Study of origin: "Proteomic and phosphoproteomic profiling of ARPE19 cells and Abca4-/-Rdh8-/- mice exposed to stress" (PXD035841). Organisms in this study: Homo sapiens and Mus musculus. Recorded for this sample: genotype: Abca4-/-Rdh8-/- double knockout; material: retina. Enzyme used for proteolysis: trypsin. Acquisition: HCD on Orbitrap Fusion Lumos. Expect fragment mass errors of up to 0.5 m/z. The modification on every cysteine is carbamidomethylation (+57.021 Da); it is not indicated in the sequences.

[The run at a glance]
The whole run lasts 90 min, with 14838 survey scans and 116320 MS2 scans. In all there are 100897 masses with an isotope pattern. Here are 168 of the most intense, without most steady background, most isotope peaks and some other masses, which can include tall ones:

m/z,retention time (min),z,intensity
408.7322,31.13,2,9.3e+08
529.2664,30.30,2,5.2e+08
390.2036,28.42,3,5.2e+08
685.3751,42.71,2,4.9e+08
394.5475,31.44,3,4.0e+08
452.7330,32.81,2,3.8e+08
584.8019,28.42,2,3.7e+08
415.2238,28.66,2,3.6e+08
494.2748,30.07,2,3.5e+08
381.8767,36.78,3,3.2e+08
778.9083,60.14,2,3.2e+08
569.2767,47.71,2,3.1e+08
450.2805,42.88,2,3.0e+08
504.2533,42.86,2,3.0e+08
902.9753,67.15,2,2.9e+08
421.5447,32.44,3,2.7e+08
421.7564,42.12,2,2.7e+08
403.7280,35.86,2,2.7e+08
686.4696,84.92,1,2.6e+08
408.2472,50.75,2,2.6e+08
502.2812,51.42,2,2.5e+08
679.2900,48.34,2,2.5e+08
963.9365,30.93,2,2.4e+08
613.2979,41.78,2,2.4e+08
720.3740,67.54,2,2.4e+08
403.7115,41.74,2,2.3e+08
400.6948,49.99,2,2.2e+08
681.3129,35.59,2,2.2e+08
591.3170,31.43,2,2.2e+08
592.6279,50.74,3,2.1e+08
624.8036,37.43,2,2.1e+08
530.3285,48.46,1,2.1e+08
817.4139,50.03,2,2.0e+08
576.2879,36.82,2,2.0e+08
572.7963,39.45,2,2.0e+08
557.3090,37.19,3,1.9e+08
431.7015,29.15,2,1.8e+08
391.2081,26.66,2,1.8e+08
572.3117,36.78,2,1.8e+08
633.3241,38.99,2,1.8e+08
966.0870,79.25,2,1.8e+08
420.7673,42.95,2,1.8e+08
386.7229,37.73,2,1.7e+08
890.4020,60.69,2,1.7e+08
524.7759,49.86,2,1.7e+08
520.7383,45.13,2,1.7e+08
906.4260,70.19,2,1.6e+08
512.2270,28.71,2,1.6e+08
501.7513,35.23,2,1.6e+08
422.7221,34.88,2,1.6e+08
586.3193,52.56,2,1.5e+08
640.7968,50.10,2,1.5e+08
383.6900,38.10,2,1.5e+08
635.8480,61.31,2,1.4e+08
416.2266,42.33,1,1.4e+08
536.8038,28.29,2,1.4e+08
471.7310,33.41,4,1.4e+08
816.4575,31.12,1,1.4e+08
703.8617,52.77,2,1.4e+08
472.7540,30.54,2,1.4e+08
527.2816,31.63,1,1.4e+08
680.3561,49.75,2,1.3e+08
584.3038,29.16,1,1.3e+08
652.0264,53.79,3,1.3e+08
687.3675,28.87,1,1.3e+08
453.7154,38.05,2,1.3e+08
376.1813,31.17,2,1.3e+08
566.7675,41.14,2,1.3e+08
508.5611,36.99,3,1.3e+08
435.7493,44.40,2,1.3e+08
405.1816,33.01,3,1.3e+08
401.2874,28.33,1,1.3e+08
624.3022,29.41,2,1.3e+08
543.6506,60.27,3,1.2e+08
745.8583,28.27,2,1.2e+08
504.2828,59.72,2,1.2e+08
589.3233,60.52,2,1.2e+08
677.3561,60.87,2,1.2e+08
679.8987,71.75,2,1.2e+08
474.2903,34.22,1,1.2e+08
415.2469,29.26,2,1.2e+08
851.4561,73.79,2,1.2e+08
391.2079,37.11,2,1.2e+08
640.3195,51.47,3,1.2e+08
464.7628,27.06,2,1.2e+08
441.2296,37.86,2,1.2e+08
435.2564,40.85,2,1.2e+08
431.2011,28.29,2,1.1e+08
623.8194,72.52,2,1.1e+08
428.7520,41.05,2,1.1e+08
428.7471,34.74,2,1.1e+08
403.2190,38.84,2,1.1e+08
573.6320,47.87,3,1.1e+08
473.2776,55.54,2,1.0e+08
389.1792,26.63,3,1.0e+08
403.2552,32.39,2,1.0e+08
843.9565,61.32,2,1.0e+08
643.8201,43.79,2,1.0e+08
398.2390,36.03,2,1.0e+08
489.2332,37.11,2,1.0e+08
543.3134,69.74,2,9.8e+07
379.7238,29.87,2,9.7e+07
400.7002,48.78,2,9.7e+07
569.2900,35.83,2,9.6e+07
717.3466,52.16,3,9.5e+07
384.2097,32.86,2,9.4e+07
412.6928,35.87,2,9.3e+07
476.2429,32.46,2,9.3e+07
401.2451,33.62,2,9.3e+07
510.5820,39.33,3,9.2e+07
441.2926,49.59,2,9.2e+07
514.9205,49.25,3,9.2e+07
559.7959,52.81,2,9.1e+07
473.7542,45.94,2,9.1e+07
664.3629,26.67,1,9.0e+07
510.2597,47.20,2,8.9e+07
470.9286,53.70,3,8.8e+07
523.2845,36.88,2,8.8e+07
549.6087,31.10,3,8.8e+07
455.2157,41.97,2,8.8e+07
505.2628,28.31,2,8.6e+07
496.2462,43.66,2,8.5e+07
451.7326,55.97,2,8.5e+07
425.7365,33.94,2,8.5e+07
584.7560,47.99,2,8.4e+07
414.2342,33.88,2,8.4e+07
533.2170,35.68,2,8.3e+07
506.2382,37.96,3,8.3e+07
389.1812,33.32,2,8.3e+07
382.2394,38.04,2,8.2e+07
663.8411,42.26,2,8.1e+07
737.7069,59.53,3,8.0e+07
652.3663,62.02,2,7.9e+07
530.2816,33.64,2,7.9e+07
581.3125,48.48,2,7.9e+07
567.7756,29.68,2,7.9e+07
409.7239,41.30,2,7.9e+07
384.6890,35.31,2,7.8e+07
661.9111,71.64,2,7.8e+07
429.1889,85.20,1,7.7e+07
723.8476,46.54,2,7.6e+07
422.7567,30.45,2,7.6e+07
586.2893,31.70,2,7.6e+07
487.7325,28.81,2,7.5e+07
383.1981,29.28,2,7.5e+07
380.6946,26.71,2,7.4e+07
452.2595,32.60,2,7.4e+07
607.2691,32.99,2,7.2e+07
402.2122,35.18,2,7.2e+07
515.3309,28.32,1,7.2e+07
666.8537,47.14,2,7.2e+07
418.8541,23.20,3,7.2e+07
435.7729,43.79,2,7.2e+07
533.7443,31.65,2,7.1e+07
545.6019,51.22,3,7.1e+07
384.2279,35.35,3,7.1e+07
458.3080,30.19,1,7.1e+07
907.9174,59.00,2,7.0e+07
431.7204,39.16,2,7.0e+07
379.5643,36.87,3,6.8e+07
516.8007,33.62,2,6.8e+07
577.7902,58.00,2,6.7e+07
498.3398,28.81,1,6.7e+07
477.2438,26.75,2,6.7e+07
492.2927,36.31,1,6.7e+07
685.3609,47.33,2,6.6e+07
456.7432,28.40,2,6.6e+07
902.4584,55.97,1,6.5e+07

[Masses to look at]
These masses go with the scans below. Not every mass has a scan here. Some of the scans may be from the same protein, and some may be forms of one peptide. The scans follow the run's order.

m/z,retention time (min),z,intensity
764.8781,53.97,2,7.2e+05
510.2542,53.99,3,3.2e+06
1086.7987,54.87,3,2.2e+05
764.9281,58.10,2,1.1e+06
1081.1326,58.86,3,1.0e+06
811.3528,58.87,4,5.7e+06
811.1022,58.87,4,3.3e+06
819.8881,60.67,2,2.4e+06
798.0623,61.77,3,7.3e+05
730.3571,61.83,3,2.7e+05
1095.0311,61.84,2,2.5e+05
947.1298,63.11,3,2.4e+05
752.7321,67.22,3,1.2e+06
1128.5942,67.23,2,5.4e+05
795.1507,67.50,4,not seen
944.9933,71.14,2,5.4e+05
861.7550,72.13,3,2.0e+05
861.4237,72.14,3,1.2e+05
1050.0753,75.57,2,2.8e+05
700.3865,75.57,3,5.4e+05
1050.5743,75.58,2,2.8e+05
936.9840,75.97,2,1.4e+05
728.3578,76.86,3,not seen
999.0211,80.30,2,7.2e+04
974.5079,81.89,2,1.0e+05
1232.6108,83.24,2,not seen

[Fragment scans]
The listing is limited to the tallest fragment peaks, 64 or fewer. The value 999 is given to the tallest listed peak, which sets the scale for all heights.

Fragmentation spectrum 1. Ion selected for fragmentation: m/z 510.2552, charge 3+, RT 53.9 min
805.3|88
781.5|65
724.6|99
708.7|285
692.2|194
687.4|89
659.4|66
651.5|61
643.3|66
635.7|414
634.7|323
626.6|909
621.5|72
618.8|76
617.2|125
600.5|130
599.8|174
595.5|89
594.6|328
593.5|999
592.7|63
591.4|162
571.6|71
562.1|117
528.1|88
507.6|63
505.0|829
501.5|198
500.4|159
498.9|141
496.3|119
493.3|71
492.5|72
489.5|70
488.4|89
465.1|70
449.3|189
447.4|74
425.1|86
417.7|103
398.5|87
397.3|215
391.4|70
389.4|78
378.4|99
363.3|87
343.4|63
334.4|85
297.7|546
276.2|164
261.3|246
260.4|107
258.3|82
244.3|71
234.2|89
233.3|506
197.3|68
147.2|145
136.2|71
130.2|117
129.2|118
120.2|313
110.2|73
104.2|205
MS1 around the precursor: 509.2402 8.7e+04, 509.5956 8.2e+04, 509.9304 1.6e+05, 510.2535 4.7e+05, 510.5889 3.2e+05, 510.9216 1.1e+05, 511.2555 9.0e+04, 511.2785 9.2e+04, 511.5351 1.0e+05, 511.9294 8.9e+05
First choice: LFQEDN[Deamidated]GMPVHLK
Assignment confidence: confident
Peak assignments: y1+ (147.2), y2+ (260.4), y3+ (397.3), y4+ (496.3), y5+ (593.5), y6+ (724.6), y7+ (781.5), y7++ (391.4), y11++ (634.7), y12++ (708.7), b3+ (389.4), b7+ (805.3), b11++ (635.7), b12++ (692.2), y1-H2O+ (129.2), b4-H2O+ (500.4), a2+ (233.3), b2+ or y7+++ (261.3), M immonium (104.2), H immonium (110.2), F immonium (120.2), y5+ 13C (594.6)

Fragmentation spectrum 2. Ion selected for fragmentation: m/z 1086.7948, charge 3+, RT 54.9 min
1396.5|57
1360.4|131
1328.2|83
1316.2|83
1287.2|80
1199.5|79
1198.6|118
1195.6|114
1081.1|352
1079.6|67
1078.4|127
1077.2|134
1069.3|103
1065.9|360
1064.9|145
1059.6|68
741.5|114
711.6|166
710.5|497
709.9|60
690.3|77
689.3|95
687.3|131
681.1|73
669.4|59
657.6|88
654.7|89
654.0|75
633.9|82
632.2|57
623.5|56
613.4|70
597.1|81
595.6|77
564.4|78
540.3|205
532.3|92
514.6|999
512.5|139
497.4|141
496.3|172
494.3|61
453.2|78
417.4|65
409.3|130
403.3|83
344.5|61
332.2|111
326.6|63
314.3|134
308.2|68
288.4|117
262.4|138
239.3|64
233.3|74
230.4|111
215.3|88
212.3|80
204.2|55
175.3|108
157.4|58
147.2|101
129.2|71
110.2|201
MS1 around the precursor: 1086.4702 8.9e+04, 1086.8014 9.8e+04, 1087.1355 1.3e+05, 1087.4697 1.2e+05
First choice: MTVAHM[Oxidation]WFDNQIHEADTTEDQ[Deamidated]SGTSFDK
Assignment confidence: unlikely
Runners-up: MTVAHM[Oxidation]WFDN[Deamidated]QIHEADTTEDQSGTSFDK [unlikely]; MTVAHM[Oxidation]WFDNQ[Deamidated]IHEADTTEDQSGTSFDK [unlikely]; MTVAHM[Oxidation]WFDNQIHEADTTEDQSGTSFDK via the M+1 peak [unlikely]
Peak assignments (first sequence): y1+ (147.2), y3+ (409.3), y4+ (496.3), y7+ (741.5), y23++ (1360.4), b2+ (233.3), b3+ (332.2), b4+ (403.3), b5+ (540.3), b6+ (687.3), b6++ (344.5), b11++ (689.3), y1-H2O+ (129.2), y11-NH3+ (1198.6), b3-H2O+ (314.3), b6-H2O+ (669.4), p-H2O+++ (1081.1), H immonium (110.2), y11-NH3+ 13C (1199.5)

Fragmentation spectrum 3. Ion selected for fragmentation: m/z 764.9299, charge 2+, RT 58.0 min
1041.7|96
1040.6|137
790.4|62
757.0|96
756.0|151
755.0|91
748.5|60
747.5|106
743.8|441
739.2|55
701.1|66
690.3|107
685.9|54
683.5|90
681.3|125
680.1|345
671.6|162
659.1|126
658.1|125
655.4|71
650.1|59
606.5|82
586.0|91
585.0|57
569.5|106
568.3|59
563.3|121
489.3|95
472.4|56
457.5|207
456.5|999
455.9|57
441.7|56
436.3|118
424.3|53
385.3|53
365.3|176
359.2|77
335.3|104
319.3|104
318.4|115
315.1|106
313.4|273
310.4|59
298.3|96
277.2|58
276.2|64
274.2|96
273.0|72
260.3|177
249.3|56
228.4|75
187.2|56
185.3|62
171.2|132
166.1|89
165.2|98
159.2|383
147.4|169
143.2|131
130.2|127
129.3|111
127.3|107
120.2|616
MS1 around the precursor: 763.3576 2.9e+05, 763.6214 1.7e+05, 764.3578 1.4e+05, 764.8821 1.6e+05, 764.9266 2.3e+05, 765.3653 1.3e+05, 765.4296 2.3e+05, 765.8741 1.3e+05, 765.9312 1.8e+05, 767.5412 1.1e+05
First choice: AVFK[Carbamyl]GGQDNIPVLK
Assignment confidence: probable
Peak assignments: y1+ (147.4), y2+ (260.3), y3+ (359.2), y4+ (456.5), y5+ (569.5), y6+ (683.5), y10+ (1040.6), y11++ (606.5), y12++ (680.1), b2+ (171.2), b3+ (318.4), b4+ (489.3), y1-H2O+ (129.3), y1-NH3+ (130.2), b4-NH3+ (472.4), a2+ (143.2), p-H2O++ (756.0), F immonium (120.2), y4+ 13C (457.5), y10+ 13C (1041.7)

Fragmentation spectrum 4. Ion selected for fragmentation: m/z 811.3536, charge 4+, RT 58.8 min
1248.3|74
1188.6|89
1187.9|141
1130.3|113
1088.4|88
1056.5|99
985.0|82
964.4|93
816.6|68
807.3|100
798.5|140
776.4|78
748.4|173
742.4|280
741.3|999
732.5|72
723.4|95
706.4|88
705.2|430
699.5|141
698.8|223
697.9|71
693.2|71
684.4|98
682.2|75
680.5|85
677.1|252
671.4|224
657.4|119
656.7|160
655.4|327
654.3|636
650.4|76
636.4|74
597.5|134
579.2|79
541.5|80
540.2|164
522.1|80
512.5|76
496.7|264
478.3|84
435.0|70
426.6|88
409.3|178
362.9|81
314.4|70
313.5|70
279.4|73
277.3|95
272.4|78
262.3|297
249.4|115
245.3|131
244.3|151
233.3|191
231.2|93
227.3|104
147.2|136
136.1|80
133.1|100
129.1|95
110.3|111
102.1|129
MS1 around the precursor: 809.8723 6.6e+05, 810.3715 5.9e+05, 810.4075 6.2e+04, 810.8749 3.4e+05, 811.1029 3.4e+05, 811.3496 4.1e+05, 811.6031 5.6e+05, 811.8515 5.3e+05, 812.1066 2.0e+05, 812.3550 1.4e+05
First choice: MTVAHMWFDNQIHEADTTEDQSGTSFDK via the M+1 peak
Assignment confidence: likely
Runners-up: MTVAHMWFDN[Deamidated]QIHEADTTEDQSGTSFDK [unlikely]
Peak assignments (first sequence): y1+ (147.2), y2+ (262.3), y3+ (409.3), y5+ (597.5), y6+ (654.3), y7+ (741.3), b2+ (233.3), b5+ (540.2), b6+ (671.4), b16++ (964.4), y1-H2O+ (129.1), y4-H2O+ (478.3), y6-H2O+ (636.4), y7-H2O+ (723.4), H immonium (110.3), y6+ 13C (655.4), y7+ 13C (742.4)

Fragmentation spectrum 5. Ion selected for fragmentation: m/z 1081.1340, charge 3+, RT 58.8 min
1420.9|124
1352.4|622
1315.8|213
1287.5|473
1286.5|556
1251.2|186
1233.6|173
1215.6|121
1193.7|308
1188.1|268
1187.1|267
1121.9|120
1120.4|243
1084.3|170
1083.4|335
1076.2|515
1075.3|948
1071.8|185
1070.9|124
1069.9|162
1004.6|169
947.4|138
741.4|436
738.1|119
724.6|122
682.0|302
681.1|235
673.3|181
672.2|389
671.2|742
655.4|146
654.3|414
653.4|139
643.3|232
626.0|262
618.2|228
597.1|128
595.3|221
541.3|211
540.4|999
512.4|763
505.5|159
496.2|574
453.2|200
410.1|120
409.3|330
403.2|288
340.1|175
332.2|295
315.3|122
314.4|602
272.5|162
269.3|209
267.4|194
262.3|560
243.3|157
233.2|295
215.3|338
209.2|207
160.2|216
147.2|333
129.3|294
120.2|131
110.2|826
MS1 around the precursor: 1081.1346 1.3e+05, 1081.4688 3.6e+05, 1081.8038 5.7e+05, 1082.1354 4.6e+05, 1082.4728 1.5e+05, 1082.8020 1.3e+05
First choice: MTVAHMWFDNQIHEADTTEDQSGTSFDK
Assignment confidence: confident
Peak assignments: y1+ (147.2), y2+ (262.3), y3+ (409.3), y4+ (496.2), y6+ (654.3), y7+ (741.4), y12+ (1315.8), y22++ (1286.5), y24+++ (947.4), b2+ (233.2), b3+ (332.2), b4+ (403.2), b5+ (540.4), b6+ (671.2), b8+ (1004.6), b10+ (1233.6), b12++ (738.1), b20++ (1187.1), b21++ (1251.2), b6-H2O+ (653.4), b10-H2O+ (1215.6), p-H2O+++ (1075.3), H immonium (110.2), F immonium (120.2), b5+ 13C (541.3), y6+ 13C (655.4), b6+ 13C (672.2)

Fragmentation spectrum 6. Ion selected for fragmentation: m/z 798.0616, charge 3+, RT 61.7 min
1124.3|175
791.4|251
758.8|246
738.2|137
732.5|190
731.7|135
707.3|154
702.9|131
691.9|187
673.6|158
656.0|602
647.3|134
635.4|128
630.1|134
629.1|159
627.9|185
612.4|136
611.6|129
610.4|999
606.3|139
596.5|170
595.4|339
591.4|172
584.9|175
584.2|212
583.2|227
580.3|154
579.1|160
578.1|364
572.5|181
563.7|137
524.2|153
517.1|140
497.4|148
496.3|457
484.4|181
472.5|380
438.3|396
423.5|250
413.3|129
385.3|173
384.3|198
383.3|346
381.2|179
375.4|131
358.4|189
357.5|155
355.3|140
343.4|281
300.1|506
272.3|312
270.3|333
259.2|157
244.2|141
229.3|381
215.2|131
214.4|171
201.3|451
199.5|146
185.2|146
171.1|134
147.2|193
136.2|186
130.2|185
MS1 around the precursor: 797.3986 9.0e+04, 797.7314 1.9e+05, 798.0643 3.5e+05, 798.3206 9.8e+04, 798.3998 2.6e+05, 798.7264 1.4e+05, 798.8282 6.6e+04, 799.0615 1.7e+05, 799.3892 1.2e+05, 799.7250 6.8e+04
First choice: TPALIVYGDQDPMGSSSFQHLK via the M+1 peak
Assignment confidence: unlikely
Runners-up: TPALIVYGDQDPMGSSSFQ[Deamidated]HLK [unlikely]
The 1 Da shift has two readings: isotope or deamidation.
Peak assignments (first sequence): y1+ (147.2), y13++ (731.7), b3+ (270.3), b4+ (383.3), b5+ (496.3), b6+ (595.4), y1-NH3+ (130.2), a2+ (171.1), a4+ (355.3), Y immonium (136.2), b5+ 13C (497.4), b6+ 13C (596.5)

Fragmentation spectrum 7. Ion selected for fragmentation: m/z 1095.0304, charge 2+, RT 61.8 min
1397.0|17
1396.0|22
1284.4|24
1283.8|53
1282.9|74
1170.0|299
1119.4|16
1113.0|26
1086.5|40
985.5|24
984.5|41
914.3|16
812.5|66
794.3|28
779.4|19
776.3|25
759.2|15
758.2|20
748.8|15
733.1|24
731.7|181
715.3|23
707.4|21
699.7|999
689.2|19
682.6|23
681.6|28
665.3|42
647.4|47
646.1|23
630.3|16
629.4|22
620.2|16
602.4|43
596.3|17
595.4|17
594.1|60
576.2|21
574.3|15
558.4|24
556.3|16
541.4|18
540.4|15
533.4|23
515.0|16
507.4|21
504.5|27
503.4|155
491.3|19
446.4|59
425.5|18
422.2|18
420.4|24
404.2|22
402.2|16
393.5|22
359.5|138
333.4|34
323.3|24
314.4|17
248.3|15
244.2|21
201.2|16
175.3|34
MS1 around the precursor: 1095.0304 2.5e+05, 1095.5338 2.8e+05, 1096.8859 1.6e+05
First choice: SSSCGDAELLGQATLPVGSPSR
Assignment confidence: confident
Peak assignments: y3+ (359.5), y4+ (446.4), y5+ (503.4), y6+ (602.4), y7+ (699.7), y8+ (812.5), y12+ (1170.0), y13+ (1282.9), y14+ (1396.0), b7+ (665.3), b8+ (794.3), y7-H2O+ (681.6), b4-H2O+ (404.2), b6-H2O+ (576.2), b7-H2O+ (647.4), b8-H2O+ (776.3), y5+ 13C (504.5), y13+ 13C (1283.8), y14+ 13C (1397.0)

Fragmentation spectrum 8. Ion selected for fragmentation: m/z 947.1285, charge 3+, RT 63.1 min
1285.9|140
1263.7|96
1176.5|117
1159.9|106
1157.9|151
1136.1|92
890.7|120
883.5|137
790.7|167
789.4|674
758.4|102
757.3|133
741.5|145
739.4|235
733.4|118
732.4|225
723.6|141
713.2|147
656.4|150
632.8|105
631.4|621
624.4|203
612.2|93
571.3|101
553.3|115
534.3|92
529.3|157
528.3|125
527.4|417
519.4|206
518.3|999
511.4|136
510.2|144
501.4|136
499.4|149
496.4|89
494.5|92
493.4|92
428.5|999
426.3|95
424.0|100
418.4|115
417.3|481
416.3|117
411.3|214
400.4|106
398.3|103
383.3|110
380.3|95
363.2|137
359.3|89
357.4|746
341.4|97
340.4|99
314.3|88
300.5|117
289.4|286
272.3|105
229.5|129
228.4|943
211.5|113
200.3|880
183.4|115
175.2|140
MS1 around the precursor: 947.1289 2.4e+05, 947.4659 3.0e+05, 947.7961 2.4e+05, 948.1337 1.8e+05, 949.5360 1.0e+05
First choice: NLEAVETLGSTSTICSDK[Carbamyl]TGTLTQNR
Assignment confidence: probable
Peak assignments: y1+ (175.2), y2+ (289.4), y3+ (417.3), y4+ (518.3), y5+ (631.4), y6+ (732.4), y7+ (789.4), y8+ (890.7), y11+ (1263.7), b2+ (228.4), b3+ (357.4), b4+ (428.5), b5+ (527.4), b6+ (656.4), b7+ (757.3), y2-NH3+ (272.3), y4-NH3+ (501.4), b4-NH3+ (411.3), a2+ (200.3), y3-NH3+ or a4+ (400.4), y3+ 13C (418.4), y4+ 13C (519.4), b5+ 13C (528.3), y6+ 13C (733.4)

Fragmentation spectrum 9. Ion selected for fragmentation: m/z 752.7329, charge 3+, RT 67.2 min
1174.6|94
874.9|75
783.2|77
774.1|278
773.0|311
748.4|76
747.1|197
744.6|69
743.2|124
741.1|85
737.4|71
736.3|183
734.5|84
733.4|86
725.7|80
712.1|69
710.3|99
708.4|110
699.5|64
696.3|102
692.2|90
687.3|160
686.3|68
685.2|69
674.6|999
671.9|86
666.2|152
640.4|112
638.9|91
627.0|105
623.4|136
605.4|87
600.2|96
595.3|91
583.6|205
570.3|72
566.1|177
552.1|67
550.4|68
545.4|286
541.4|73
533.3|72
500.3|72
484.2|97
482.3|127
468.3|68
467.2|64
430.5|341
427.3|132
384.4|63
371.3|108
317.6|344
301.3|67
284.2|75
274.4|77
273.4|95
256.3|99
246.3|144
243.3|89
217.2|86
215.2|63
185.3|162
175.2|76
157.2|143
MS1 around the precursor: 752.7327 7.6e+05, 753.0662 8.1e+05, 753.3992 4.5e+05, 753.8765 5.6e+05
First choice: AIAK[Carbamyl]GVGIISEGNETVEDIAAR
Assignment confidence: probable
Peak assignments: y1+ (175.2), y2+ (246.3), y3+ (317.6), y4+ (430.5), y5+ (545.4), y5++ (273.4), y6+ (674.6), y11+ (1174.6), y13++ (696.3), b2+ (185.3), b3+ (256.3), b4+ (427.3), b5+ (484.2), b6+ (583.6), b7+ (640.4), b12++ (570.3), b14++ (692.2), b7-NH3+ (623.4), b16-H2O++ (783.2), a2+ or y1-H2O+ (157.2), p-H2O+++ (747.1)

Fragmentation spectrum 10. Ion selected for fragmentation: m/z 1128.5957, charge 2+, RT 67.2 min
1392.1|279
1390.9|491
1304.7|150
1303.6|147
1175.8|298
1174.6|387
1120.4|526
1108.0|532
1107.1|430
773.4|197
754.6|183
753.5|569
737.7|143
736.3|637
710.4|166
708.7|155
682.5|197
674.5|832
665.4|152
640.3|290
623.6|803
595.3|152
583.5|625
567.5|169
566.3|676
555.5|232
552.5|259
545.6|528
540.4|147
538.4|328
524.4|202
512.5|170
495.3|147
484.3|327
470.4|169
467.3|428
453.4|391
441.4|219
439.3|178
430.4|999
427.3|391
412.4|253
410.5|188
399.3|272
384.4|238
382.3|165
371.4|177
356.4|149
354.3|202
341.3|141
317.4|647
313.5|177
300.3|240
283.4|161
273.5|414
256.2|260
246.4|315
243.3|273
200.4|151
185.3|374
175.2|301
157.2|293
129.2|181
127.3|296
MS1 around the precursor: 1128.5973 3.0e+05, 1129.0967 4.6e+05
The same neutral mass as scan 9, at another charge and at about the same time. Shared peaks include scan 9's b6+, y1+, y2+, y3+, y4+, y5+, y6+ and y11+.
First choice: AIAK[Carbamyl]GVGIISEGNETVEDIAAR
Assignment confidence: probable
Peak assignments: y1+ (175.2), y2+ (246.4), y3+ (317.4), y4+ (430.4), y5+ (545.6), y6+ (674.5), y7+ (773.4), y11+ (1174.6), y12+ (1303.6), y13+ (1390.9), b2+ (185.3), b3+ (256.2), b4+ (427.3), b5+ (484.3), b6+ (583.5), b8+ (753.5), y3-NH3+ (300.3), y4-H2O+ (412.4), b4-NH3+ (410.5), b5-NH3+ (467.3), b7-NH3+ (623.6), a4+ (399.3), a6+ (555.5), a2+ or y1-H2O+ (157.2), b8+ 13C (754.6), y11+ 13C (1175.8), y12+ 13C (1304.7), y13+ 13C (1392.1)

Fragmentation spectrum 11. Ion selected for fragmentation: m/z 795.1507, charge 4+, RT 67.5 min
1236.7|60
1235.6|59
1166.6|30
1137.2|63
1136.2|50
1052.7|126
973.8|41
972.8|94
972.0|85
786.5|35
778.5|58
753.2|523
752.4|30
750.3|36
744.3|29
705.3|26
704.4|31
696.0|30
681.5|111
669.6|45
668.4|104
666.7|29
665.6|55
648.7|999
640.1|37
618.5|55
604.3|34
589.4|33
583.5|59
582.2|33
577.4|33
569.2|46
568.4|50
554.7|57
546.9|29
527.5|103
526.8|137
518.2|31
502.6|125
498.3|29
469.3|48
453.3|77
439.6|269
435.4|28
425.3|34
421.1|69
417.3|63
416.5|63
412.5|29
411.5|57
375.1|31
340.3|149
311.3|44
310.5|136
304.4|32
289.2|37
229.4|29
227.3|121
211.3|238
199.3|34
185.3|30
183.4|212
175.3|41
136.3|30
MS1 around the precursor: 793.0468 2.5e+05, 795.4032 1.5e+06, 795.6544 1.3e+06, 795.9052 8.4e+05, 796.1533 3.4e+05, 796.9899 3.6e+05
First choice: YASICQQN[Deamidated]GIVPIVEPEILPDGDHDLKR
Assignment confidence: unlikely
Peak assignments: y1+ (175.3), y3+ (416.5), y5+ (668.4), y9+ (1052.7), y9++ (526.8), y13++ (753.2), y17++ (972.0), y17+++ (648.7), y18+++ (681.5), b4+ (435.4), b11+ (1235.6), b4-H2O+ (417.3), b5-H2O+ (577.4), y5+ 13C (669.6)

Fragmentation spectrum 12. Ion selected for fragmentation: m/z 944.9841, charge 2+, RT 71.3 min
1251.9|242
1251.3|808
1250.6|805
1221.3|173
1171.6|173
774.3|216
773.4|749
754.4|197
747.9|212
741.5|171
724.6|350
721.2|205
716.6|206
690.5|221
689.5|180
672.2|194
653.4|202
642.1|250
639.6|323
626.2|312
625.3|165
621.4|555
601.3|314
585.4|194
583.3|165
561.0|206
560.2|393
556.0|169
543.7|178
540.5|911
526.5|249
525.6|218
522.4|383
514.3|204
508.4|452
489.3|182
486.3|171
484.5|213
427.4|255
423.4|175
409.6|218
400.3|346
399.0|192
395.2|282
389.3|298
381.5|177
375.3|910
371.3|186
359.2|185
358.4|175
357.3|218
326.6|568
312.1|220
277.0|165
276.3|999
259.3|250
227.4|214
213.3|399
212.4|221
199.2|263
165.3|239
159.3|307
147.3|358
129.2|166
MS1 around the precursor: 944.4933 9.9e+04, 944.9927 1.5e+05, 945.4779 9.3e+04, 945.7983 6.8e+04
First choice: M[Oxidation]QVNAEEVVVGDLVEIK via the M+1 peak
Assignment confidence: possible
Runners-up: M[Oxidation]QVN[Deamidated]AEEVVVGDLVEIK [unlikely]
The 1 Da shift has two readings: isotope or deamidation.
Peak assignments (first sequence): y1+ (147.3), y3+ (389.3), y5+ (601.3), y6+ (716.6), y7+ (773.4), y9++ (486.3), b2+ (276.3), b3+ (375.3), b4+ (489.3), b5+ (560.2), b6+ (689.5), y1-H2O+ (129.2), y3-H2O+ (371.3), b2-NH3+ (259.3), b3-H2O+ (357.3), b6-NH3+ (672.2), y7+ 13C (774.3)

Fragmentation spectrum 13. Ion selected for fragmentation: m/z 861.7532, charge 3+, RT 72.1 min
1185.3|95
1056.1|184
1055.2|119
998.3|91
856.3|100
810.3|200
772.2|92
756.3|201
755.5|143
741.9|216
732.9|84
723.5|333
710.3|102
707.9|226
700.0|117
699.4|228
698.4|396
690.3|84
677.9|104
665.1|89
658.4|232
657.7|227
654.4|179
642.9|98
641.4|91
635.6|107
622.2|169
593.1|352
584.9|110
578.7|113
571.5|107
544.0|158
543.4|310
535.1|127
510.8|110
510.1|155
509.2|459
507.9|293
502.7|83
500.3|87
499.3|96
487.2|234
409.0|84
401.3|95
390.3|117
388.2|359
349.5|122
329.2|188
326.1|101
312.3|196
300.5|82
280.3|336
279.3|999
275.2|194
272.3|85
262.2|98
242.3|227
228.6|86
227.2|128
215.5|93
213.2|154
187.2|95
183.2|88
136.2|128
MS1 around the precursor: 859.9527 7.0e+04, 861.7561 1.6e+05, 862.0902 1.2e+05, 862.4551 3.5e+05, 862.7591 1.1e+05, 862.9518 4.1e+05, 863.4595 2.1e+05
First choice: PM[Oxidation]RAGPEVEWTEDLALDLGPQSR
Assignment confidence: probable
Peak assignments: y2+ (262.2), y3+ (390.3), y4+ (487.2), y5+ (544.0), y6++ (329.2), y7+ (772.2), y11++ (593.1), y13++ (707.9), b3+ (401.3), b11++ (635.6)

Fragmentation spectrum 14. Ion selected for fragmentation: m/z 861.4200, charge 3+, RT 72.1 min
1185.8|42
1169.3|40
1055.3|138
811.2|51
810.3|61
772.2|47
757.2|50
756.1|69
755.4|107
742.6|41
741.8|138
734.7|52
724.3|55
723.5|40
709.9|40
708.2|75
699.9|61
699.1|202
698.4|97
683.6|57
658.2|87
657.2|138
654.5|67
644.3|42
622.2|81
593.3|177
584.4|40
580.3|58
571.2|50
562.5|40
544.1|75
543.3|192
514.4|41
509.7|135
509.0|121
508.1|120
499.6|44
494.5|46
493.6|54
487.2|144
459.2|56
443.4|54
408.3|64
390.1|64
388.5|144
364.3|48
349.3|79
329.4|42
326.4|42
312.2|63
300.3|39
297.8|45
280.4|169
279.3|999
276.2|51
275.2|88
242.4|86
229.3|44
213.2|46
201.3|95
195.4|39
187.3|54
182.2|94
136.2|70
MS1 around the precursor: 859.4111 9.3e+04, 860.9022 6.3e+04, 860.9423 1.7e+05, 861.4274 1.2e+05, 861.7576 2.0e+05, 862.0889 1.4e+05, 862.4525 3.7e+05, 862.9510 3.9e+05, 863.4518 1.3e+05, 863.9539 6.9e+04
First choice: NCLVK[Carbamyl]NLEAVETLGSTSTICSDK
Assignment confidence: probable
Peak assignments: y3+ (349.3), y4+ (509.0), y5+ (622.2), y6+ (723.5), y7+ (810.3), y10+ (1055.3), b2+ (275.2), b4+ (487.2), b7++ (443.4), b8++ (508.1), b9++ (543.3), b10++ (593.3), b11++ (657.2), b12-H2O++ (699.1), b6-NH3+ or b13-H2O++ (755.4)

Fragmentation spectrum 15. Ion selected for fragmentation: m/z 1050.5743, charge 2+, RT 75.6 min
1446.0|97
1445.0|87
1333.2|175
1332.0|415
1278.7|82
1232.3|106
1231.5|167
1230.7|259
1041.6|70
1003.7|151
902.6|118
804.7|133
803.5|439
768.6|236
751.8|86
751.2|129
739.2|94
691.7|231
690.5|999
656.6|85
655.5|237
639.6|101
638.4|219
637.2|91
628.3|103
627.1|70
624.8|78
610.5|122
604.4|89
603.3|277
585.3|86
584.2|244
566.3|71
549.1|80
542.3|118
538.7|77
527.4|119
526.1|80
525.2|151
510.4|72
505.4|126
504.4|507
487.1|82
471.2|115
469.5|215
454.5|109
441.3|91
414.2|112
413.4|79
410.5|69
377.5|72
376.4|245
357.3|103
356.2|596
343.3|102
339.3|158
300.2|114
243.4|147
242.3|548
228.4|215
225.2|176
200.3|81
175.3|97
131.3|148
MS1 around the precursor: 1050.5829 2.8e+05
First choice: LQNLDALTNLTVLSVQSNR via the M+1 peak
Assignment confidence: probable
Peak assignments: y1+ (175.3), y3+ (376.4), y4+ (504.4), y5+ (603.3), y6+ (690.5), y7+ (803.5), y8+ (902.6), y9+ (1003.7), y11+ (1230.7), y12+ (1332.0), y13+ (1445.0), b2+ (242.3), b3+ (356.2), b4+ (469.5), b5+ (584.2), b6+ (655.5), b7+ (768.6), b2-NH3+ (225.2), b3-NH3+ (339.3), b5-H2O+ (566.3), b6-NH3+ (638.4), b12-H2O+ (1278.7), a4+ (441.3), b3+ 13C (357.3), y3+ 13C (377.5), y4+ 13C (505.4), b5+ 13C (585.3), y5+ 13C (604.4), b6+ 13C (656.6), y6+ 13C (691.7), y7+ 13C (804.7), y11+ 13C (1231.5), y12+ 13C (1333.2), y13+ 13C (1446.0)

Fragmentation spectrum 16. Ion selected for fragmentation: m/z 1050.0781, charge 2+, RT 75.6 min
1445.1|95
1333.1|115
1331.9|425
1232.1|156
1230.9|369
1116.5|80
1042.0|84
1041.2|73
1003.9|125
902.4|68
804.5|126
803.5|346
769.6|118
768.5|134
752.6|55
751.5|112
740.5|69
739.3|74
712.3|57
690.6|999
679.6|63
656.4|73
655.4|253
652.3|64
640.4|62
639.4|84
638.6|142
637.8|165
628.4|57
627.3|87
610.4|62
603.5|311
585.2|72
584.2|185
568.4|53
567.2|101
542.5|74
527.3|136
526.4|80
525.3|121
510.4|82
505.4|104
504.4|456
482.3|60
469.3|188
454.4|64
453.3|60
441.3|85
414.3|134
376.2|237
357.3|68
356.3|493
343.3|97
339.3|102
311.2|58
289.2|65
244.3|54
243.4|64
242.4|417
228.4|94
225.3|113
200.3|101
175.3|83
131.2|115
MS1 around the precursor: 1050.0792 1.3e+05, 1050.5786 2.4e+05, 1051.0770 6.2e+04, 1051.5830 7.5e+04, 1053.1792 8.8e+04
First choice: LQNLDALTNLTVLSVQSNR
Assignment confidence: confident
Peak assignments: y1+ (175.3), y2+ (289.2), y3+ (376.2), y4+ (504.4), y5+ (603.5), y6+ (690.6), y7+ (803.5), y8+ (902.4), y9+ (1003.9), y11+ (1230.9), y12+ (1331.9), y13+ (1445.1), b2+ (242.4), b3+ (356.3), b4+ (469.3), b5+ (584.2), b6+ (655.4), b7+ (768.5), b2-NH3+ (225.3), b3-NH3+ (339.3), b7-NH3+ (751.5), a4+ (441.3), a6+ (627.3), p-H2O++ (1041.2), b3+ 13C (357.3), y4+ 13C (505.4), b5+ 13C (585.2), b6+ 13C (656.4), b7-NH3+ 13C (752.6), y7+ 13C (804.5), y12+ 13C (1333.1)

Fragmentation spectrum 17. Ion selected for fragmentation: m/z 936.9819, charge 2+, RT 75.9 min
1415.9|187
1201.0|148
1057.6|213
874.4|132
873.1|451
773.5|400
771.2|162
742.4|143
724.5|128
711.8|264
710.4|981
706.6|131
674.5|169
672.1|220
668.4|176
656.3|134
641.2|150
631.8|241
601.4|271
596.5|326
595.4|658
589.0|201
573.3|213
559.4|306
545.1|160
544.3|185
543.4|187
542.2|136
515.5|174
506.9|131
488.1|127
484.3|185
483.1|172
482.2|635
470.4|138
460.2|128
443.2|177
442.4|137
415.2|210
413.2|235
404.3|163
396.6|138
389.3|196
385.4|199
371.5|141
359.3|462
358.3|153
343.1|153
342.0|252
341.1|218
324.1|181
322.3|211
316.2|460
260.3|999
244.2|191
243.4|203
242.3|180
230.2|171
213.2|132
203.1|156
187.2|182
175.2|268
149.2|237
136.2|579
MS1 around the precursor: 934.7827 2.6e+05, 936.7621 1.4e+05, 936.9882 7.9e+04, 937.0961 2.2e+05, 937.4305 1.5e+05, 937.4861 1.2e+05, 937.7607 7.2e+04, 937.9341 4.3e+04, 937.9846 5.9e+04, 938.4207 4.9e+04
First choice: MQVN[Deamidated]AEEVVVGDLVEIK
Assignment confidence: possible
Peak assignments: y2+ (260.3), y3+ (389.3), y5+ (601.4), y7+ (773.5), b3+ (359.3), b6+ (674.5), y4-H2O+ (470.4), b3-H2O+ (341.1), b3-NH3+ (342.0), b6-H2O+ (656.3), y2-H2O+ or b2-H2O+ (242.3)

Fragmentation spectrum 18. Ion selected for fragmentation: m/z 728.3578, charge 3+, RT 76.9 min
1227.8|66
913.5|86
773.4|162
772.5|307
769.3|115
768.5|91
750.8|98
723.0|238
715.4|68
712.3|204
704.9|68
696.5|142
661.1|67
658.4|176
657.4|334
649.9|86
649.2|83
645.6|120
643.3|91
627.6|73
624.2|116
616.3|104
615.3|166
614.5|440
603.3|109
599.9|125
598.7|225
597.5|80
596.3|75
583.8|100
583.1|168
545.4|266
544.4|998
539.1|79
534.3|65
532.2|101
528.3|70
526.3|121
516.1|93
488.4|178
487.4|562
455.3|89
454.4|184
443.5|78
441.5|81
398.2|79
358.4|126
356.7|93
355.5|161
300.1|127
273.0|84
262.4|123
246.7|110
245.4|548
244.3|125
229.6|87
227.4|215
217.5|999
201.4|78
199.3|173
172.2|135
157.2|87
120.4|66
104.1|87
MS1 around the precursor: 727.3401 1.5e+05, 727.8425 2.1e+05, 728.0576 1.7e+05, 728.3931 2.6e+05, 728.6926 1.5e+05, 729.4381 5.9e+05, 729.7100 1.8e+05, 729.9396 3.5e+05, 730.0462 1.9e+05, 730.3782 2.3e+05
Against scan 13, the neutral mass is about 400.19 Da lighter. Shared peaks include scan 13's y2+, y4+, y5+ and y7+.
First choice: AGPEVEWTEDLALDLGPQSR
Assignment confidence: confident
Peak assignments: y2+ (262.4), y4+ (487.4), y5+ (544.4), y5++ (273.0), y6+ (657.4), y7+ (772.5), y8++ (443.5), b5+ (454.4), b7+ (769.3), b11+ (1227.8), b11++ (614.5), b12++ (649.9), y1-H2O+ (157.2), y4++ or y2-H2O+ (244.3), y5-H2O+ or y10-H2O++ (526.3), y4+ 13C (488.4), y5+ 13C (545.4), y6+ 13C (658.4), y7+ 13C (773.4)

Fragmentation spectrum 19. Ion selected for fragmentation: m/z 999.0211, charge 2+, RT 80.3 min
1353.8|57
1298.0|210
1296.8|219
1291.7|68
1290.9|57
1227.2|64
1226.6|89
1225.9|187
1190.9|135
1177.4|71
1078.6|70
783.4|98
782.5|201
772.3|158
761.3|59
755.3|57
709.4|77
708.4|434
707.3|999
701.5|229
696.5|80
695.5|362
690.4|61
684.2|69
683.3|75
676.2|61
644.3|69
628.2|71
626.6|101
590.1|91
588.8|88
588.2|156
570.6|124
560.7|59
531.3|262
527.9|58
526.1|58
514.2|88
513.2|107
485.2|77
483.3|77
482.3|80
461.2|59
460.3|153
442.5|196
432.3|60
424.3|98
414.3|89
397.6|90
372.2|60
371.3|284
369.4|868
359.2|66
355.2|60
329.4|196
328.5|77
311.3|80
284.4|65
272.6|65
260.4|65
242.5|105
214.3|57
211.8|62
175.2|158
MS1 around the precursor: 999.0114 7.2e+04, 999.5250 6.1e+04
First choice: DGSSIQIAFEEIPQLPPR
Assignment confidence: confident
Peak assignments: y1+ (175.2), y3+ (369.4), y4+ (482.3), y6+ (707.3), y9+ (1078.6), y10+ (1225.9), y11+ (1296.8), b3+ (260.4), b5+ (460.3), b6+ (588.2), b7+ (701.5), b8+ (772.3), b12+ (1290.9), y6-NH3+ (690.4), b4-H2O+ (329.4), b5-H2O+ (442.5), b7-H2O+ (683.3), b8-NH3+ (755.3), a5+ (432.3), b5+ 13C (461.2), y6+ 13C (708.4), y11+ 13C (1298.0)

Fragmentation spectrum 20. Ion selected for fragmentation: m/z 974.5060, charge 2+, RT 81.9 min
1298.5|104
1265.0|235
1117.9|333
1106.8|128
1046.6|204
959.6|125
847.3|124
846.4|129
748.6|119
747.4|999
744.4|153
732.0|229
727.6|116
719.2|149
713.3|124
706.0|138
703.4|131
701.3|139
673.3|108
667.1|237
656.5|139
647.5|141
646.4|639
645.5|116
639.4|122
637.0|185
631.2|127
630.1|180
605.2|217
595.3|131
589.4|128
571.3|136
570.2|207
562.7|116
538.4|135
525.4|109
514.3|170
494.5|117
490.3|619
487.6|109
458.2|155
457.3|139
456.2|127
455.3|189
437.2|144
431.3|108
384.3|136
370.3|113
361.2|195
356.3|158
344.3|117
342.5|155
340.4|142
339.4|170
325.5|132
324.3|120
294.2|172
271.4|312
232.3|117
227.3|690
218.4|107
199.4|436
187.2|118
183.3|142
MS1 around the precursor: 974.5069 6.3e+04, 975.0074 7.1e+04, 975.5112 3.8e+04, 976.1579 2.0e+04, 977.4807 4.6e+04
First choice: ILLDDNFASIVTGVEEGR
Assignment confidence: confident
Peak assignments: y2+ (232.3), y3+ (361.2), y4+ (490.3), y5+ (589.4), y6+ (646.4), y7+ (747.4), y8+ (846.4), y9+ (959.6), y10+ (1046.6), b2+ (227.3), b4+ (455.3), b4-H2O+ (437.2), a2+ (199.4), y6+ 13C (647.5)

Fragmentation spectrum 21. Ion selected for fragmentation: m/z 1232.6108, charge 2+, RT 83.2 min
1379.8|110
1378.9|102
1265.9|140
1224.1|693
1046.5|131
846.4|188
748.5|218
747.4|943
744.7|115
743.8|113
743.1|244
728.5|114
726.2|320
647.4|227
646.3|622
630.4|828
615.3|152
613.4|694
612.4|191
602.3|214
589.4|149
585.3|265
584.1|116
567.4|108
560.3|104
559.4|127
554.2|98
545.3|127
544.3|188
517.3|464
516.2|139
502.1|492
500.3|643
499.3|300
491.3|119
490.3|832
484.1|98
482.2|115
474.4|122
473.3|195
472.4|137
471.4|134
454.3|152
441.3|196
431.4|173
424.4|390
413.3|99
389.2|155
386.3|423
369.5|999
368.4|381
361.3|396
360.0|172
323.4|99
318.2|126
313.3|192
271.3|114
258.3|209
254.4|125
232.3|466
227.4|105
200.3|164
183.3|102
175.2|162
Relative to scan 20, this peptide measures about 516.21 Da heavier. Shared peaks include scan 20's y2+, y3+, y4+, y5+, y6+, y7+, y8+ and y10+.
First choice: QAADMILLDDNFASIVTGVEEGR
Assignment confidence: confident
Peak assignments: y1+ (175.2), y2+ (232.3), y3+ (361.3), y4+ (490.3), y5+ (589.4), y6+ (646.3), y7+ (747.4), y8+ (846.4), y10+ (1046.5), y11++ (559.4), y13+ (1378.9), b2+ (200.3), b3+ (271.3), b4+ (386.3), b5+ (517.3), b6+ (630.4), y4-NH3+ (473.3), b2-NH3+ (183.3), b5-H2O+ (499.3), b5-NH3+ (500.3), b6-H2O+ (612.4), a6+ (602.3), y4+ 13C (491.3), y6+ 13C (647.4), y7+ 13C (748.5), y13+ 13C (1379.8)

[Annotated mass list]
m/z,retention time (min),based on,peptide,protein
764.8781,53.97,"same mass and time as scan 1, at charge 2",LFQEDN[Deamidated]GMPVHLK,Cox7a2
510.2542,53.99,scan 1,LFQEDN[Deamidated]GMPVHLK,Cox7a2
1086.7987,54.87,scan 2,MTVAHM[Oxidation]WFDNQIHEADTTEDQ[Deamidated]SGTSFDK (only a guess),"Atp1a3, if the peptide is right"
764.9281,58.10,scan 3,AVFK[Carbamyl]GGQDNIPVLK,Atp1a3
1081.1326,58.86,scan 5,MTVAHMWFDNQIHEADTTEDQSGTSFDK,Atp1a3
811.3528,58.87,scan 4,MTVAHMWFDNQIHEADTTEDQSGTSFDK via the M+1 peak (modification uncertain),Atp1a3
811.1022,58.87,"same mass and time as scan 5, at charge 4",MTVAHMWFDNQIHEADTTEDQSGTSFDK,Atp1a3
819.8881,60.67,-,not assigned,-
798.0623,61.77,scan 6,TPALIVYGDQDPMGSSSFQHLK via the M+1 peak (only a guess),"Abhd14b, if the peptide is right"
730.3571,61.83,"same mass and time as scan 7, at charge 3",SSSCGDAELLGQATLPVGSPSR,C2cd2l
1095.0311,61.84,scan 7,SSSCGDAELLGQATLPVGSPSR,C2cd2l
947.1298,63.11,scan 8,NLEAVETLGSTSTICSDK[Carbamyl]TGTLTQNR,Atp1a3 (or a close relative)
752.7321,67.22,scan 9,AIAK[Carbamyl]GVGIISEGNETVEDIAAR,Atp1a3 (or a close relative)
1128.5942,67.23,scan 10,AIAK[Carbamyl]GVGIISEGNETVEDIAAR,Atp1a3 (or a close relative)
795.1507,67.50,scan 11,YASICQQN[Deamidated]GIVPIVEPEILPDGDHDLKR (only a guess),"Aldoa (or a close relative), if the peptide is right"
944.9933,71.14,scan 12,M[Oxidation]QVNAEEVVVGDLVEIK via the M+1 peak (only a guess),"Atp1a3, if the peptide is right"
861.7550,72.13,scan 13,PM[Oxidation]RAGPEVEWTEDLALDLGPQSR,C2cd2l
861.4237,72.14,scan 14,NCLVK[Carbamyl]NLEAVETLGSTSTICSDK,Atp1a3 (or a close relative)
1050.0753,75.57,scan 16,LQNLDALTNLTVLSVQSNR,Ppp1r7
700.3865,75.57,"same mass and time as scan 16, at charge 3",LQNLDALTNLTVLSVQSNR,Ppp1r7
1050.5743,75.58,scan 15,LQNLDALTNLTVLSVQSNR via the M+1 peak,Ppp1r7
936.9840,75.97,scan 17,MQVN[Deamidated]AEEVVVGDLVEIK (uncertain),"Atp1a3, if the peptide is right"
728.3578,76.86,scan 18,AGPEVEWTEDLALDLGPQSR,C2cd2l
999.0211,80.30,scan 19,DGSSIQIAFEEIPQLPPR,C2cd2l
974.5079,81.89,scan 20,ILLDDNFASIVTGVEEGR,Atp1a3 (or a close relative)
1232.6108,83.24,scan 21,QAADMILLDDNFASIVTGVEEGR,Atp1a3 (or a close relative)

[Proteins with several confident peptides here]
- Scans 3, 4, 5, 8, 9, 10, 14, 20 and 21: 7 peptides of Sodium/potassium-transporting ATPase subunit alpha-3 (Atp1a3, Q6PIC6). These scans cover residues 345-403, 421-434, 616-637 and 734-756 of its 1013 residues. 5 of the peptides could also come from a close relative. Scans 2, 12 and 17 may belong here too.
- Scans 7, 13, 18 and 19: 4 peptides of Phospholipid transfer protein C2CD2L (C2cd2l, Q80X80). These scans cover residues 117-134, 325-347 and 356-377 of its 706 residues.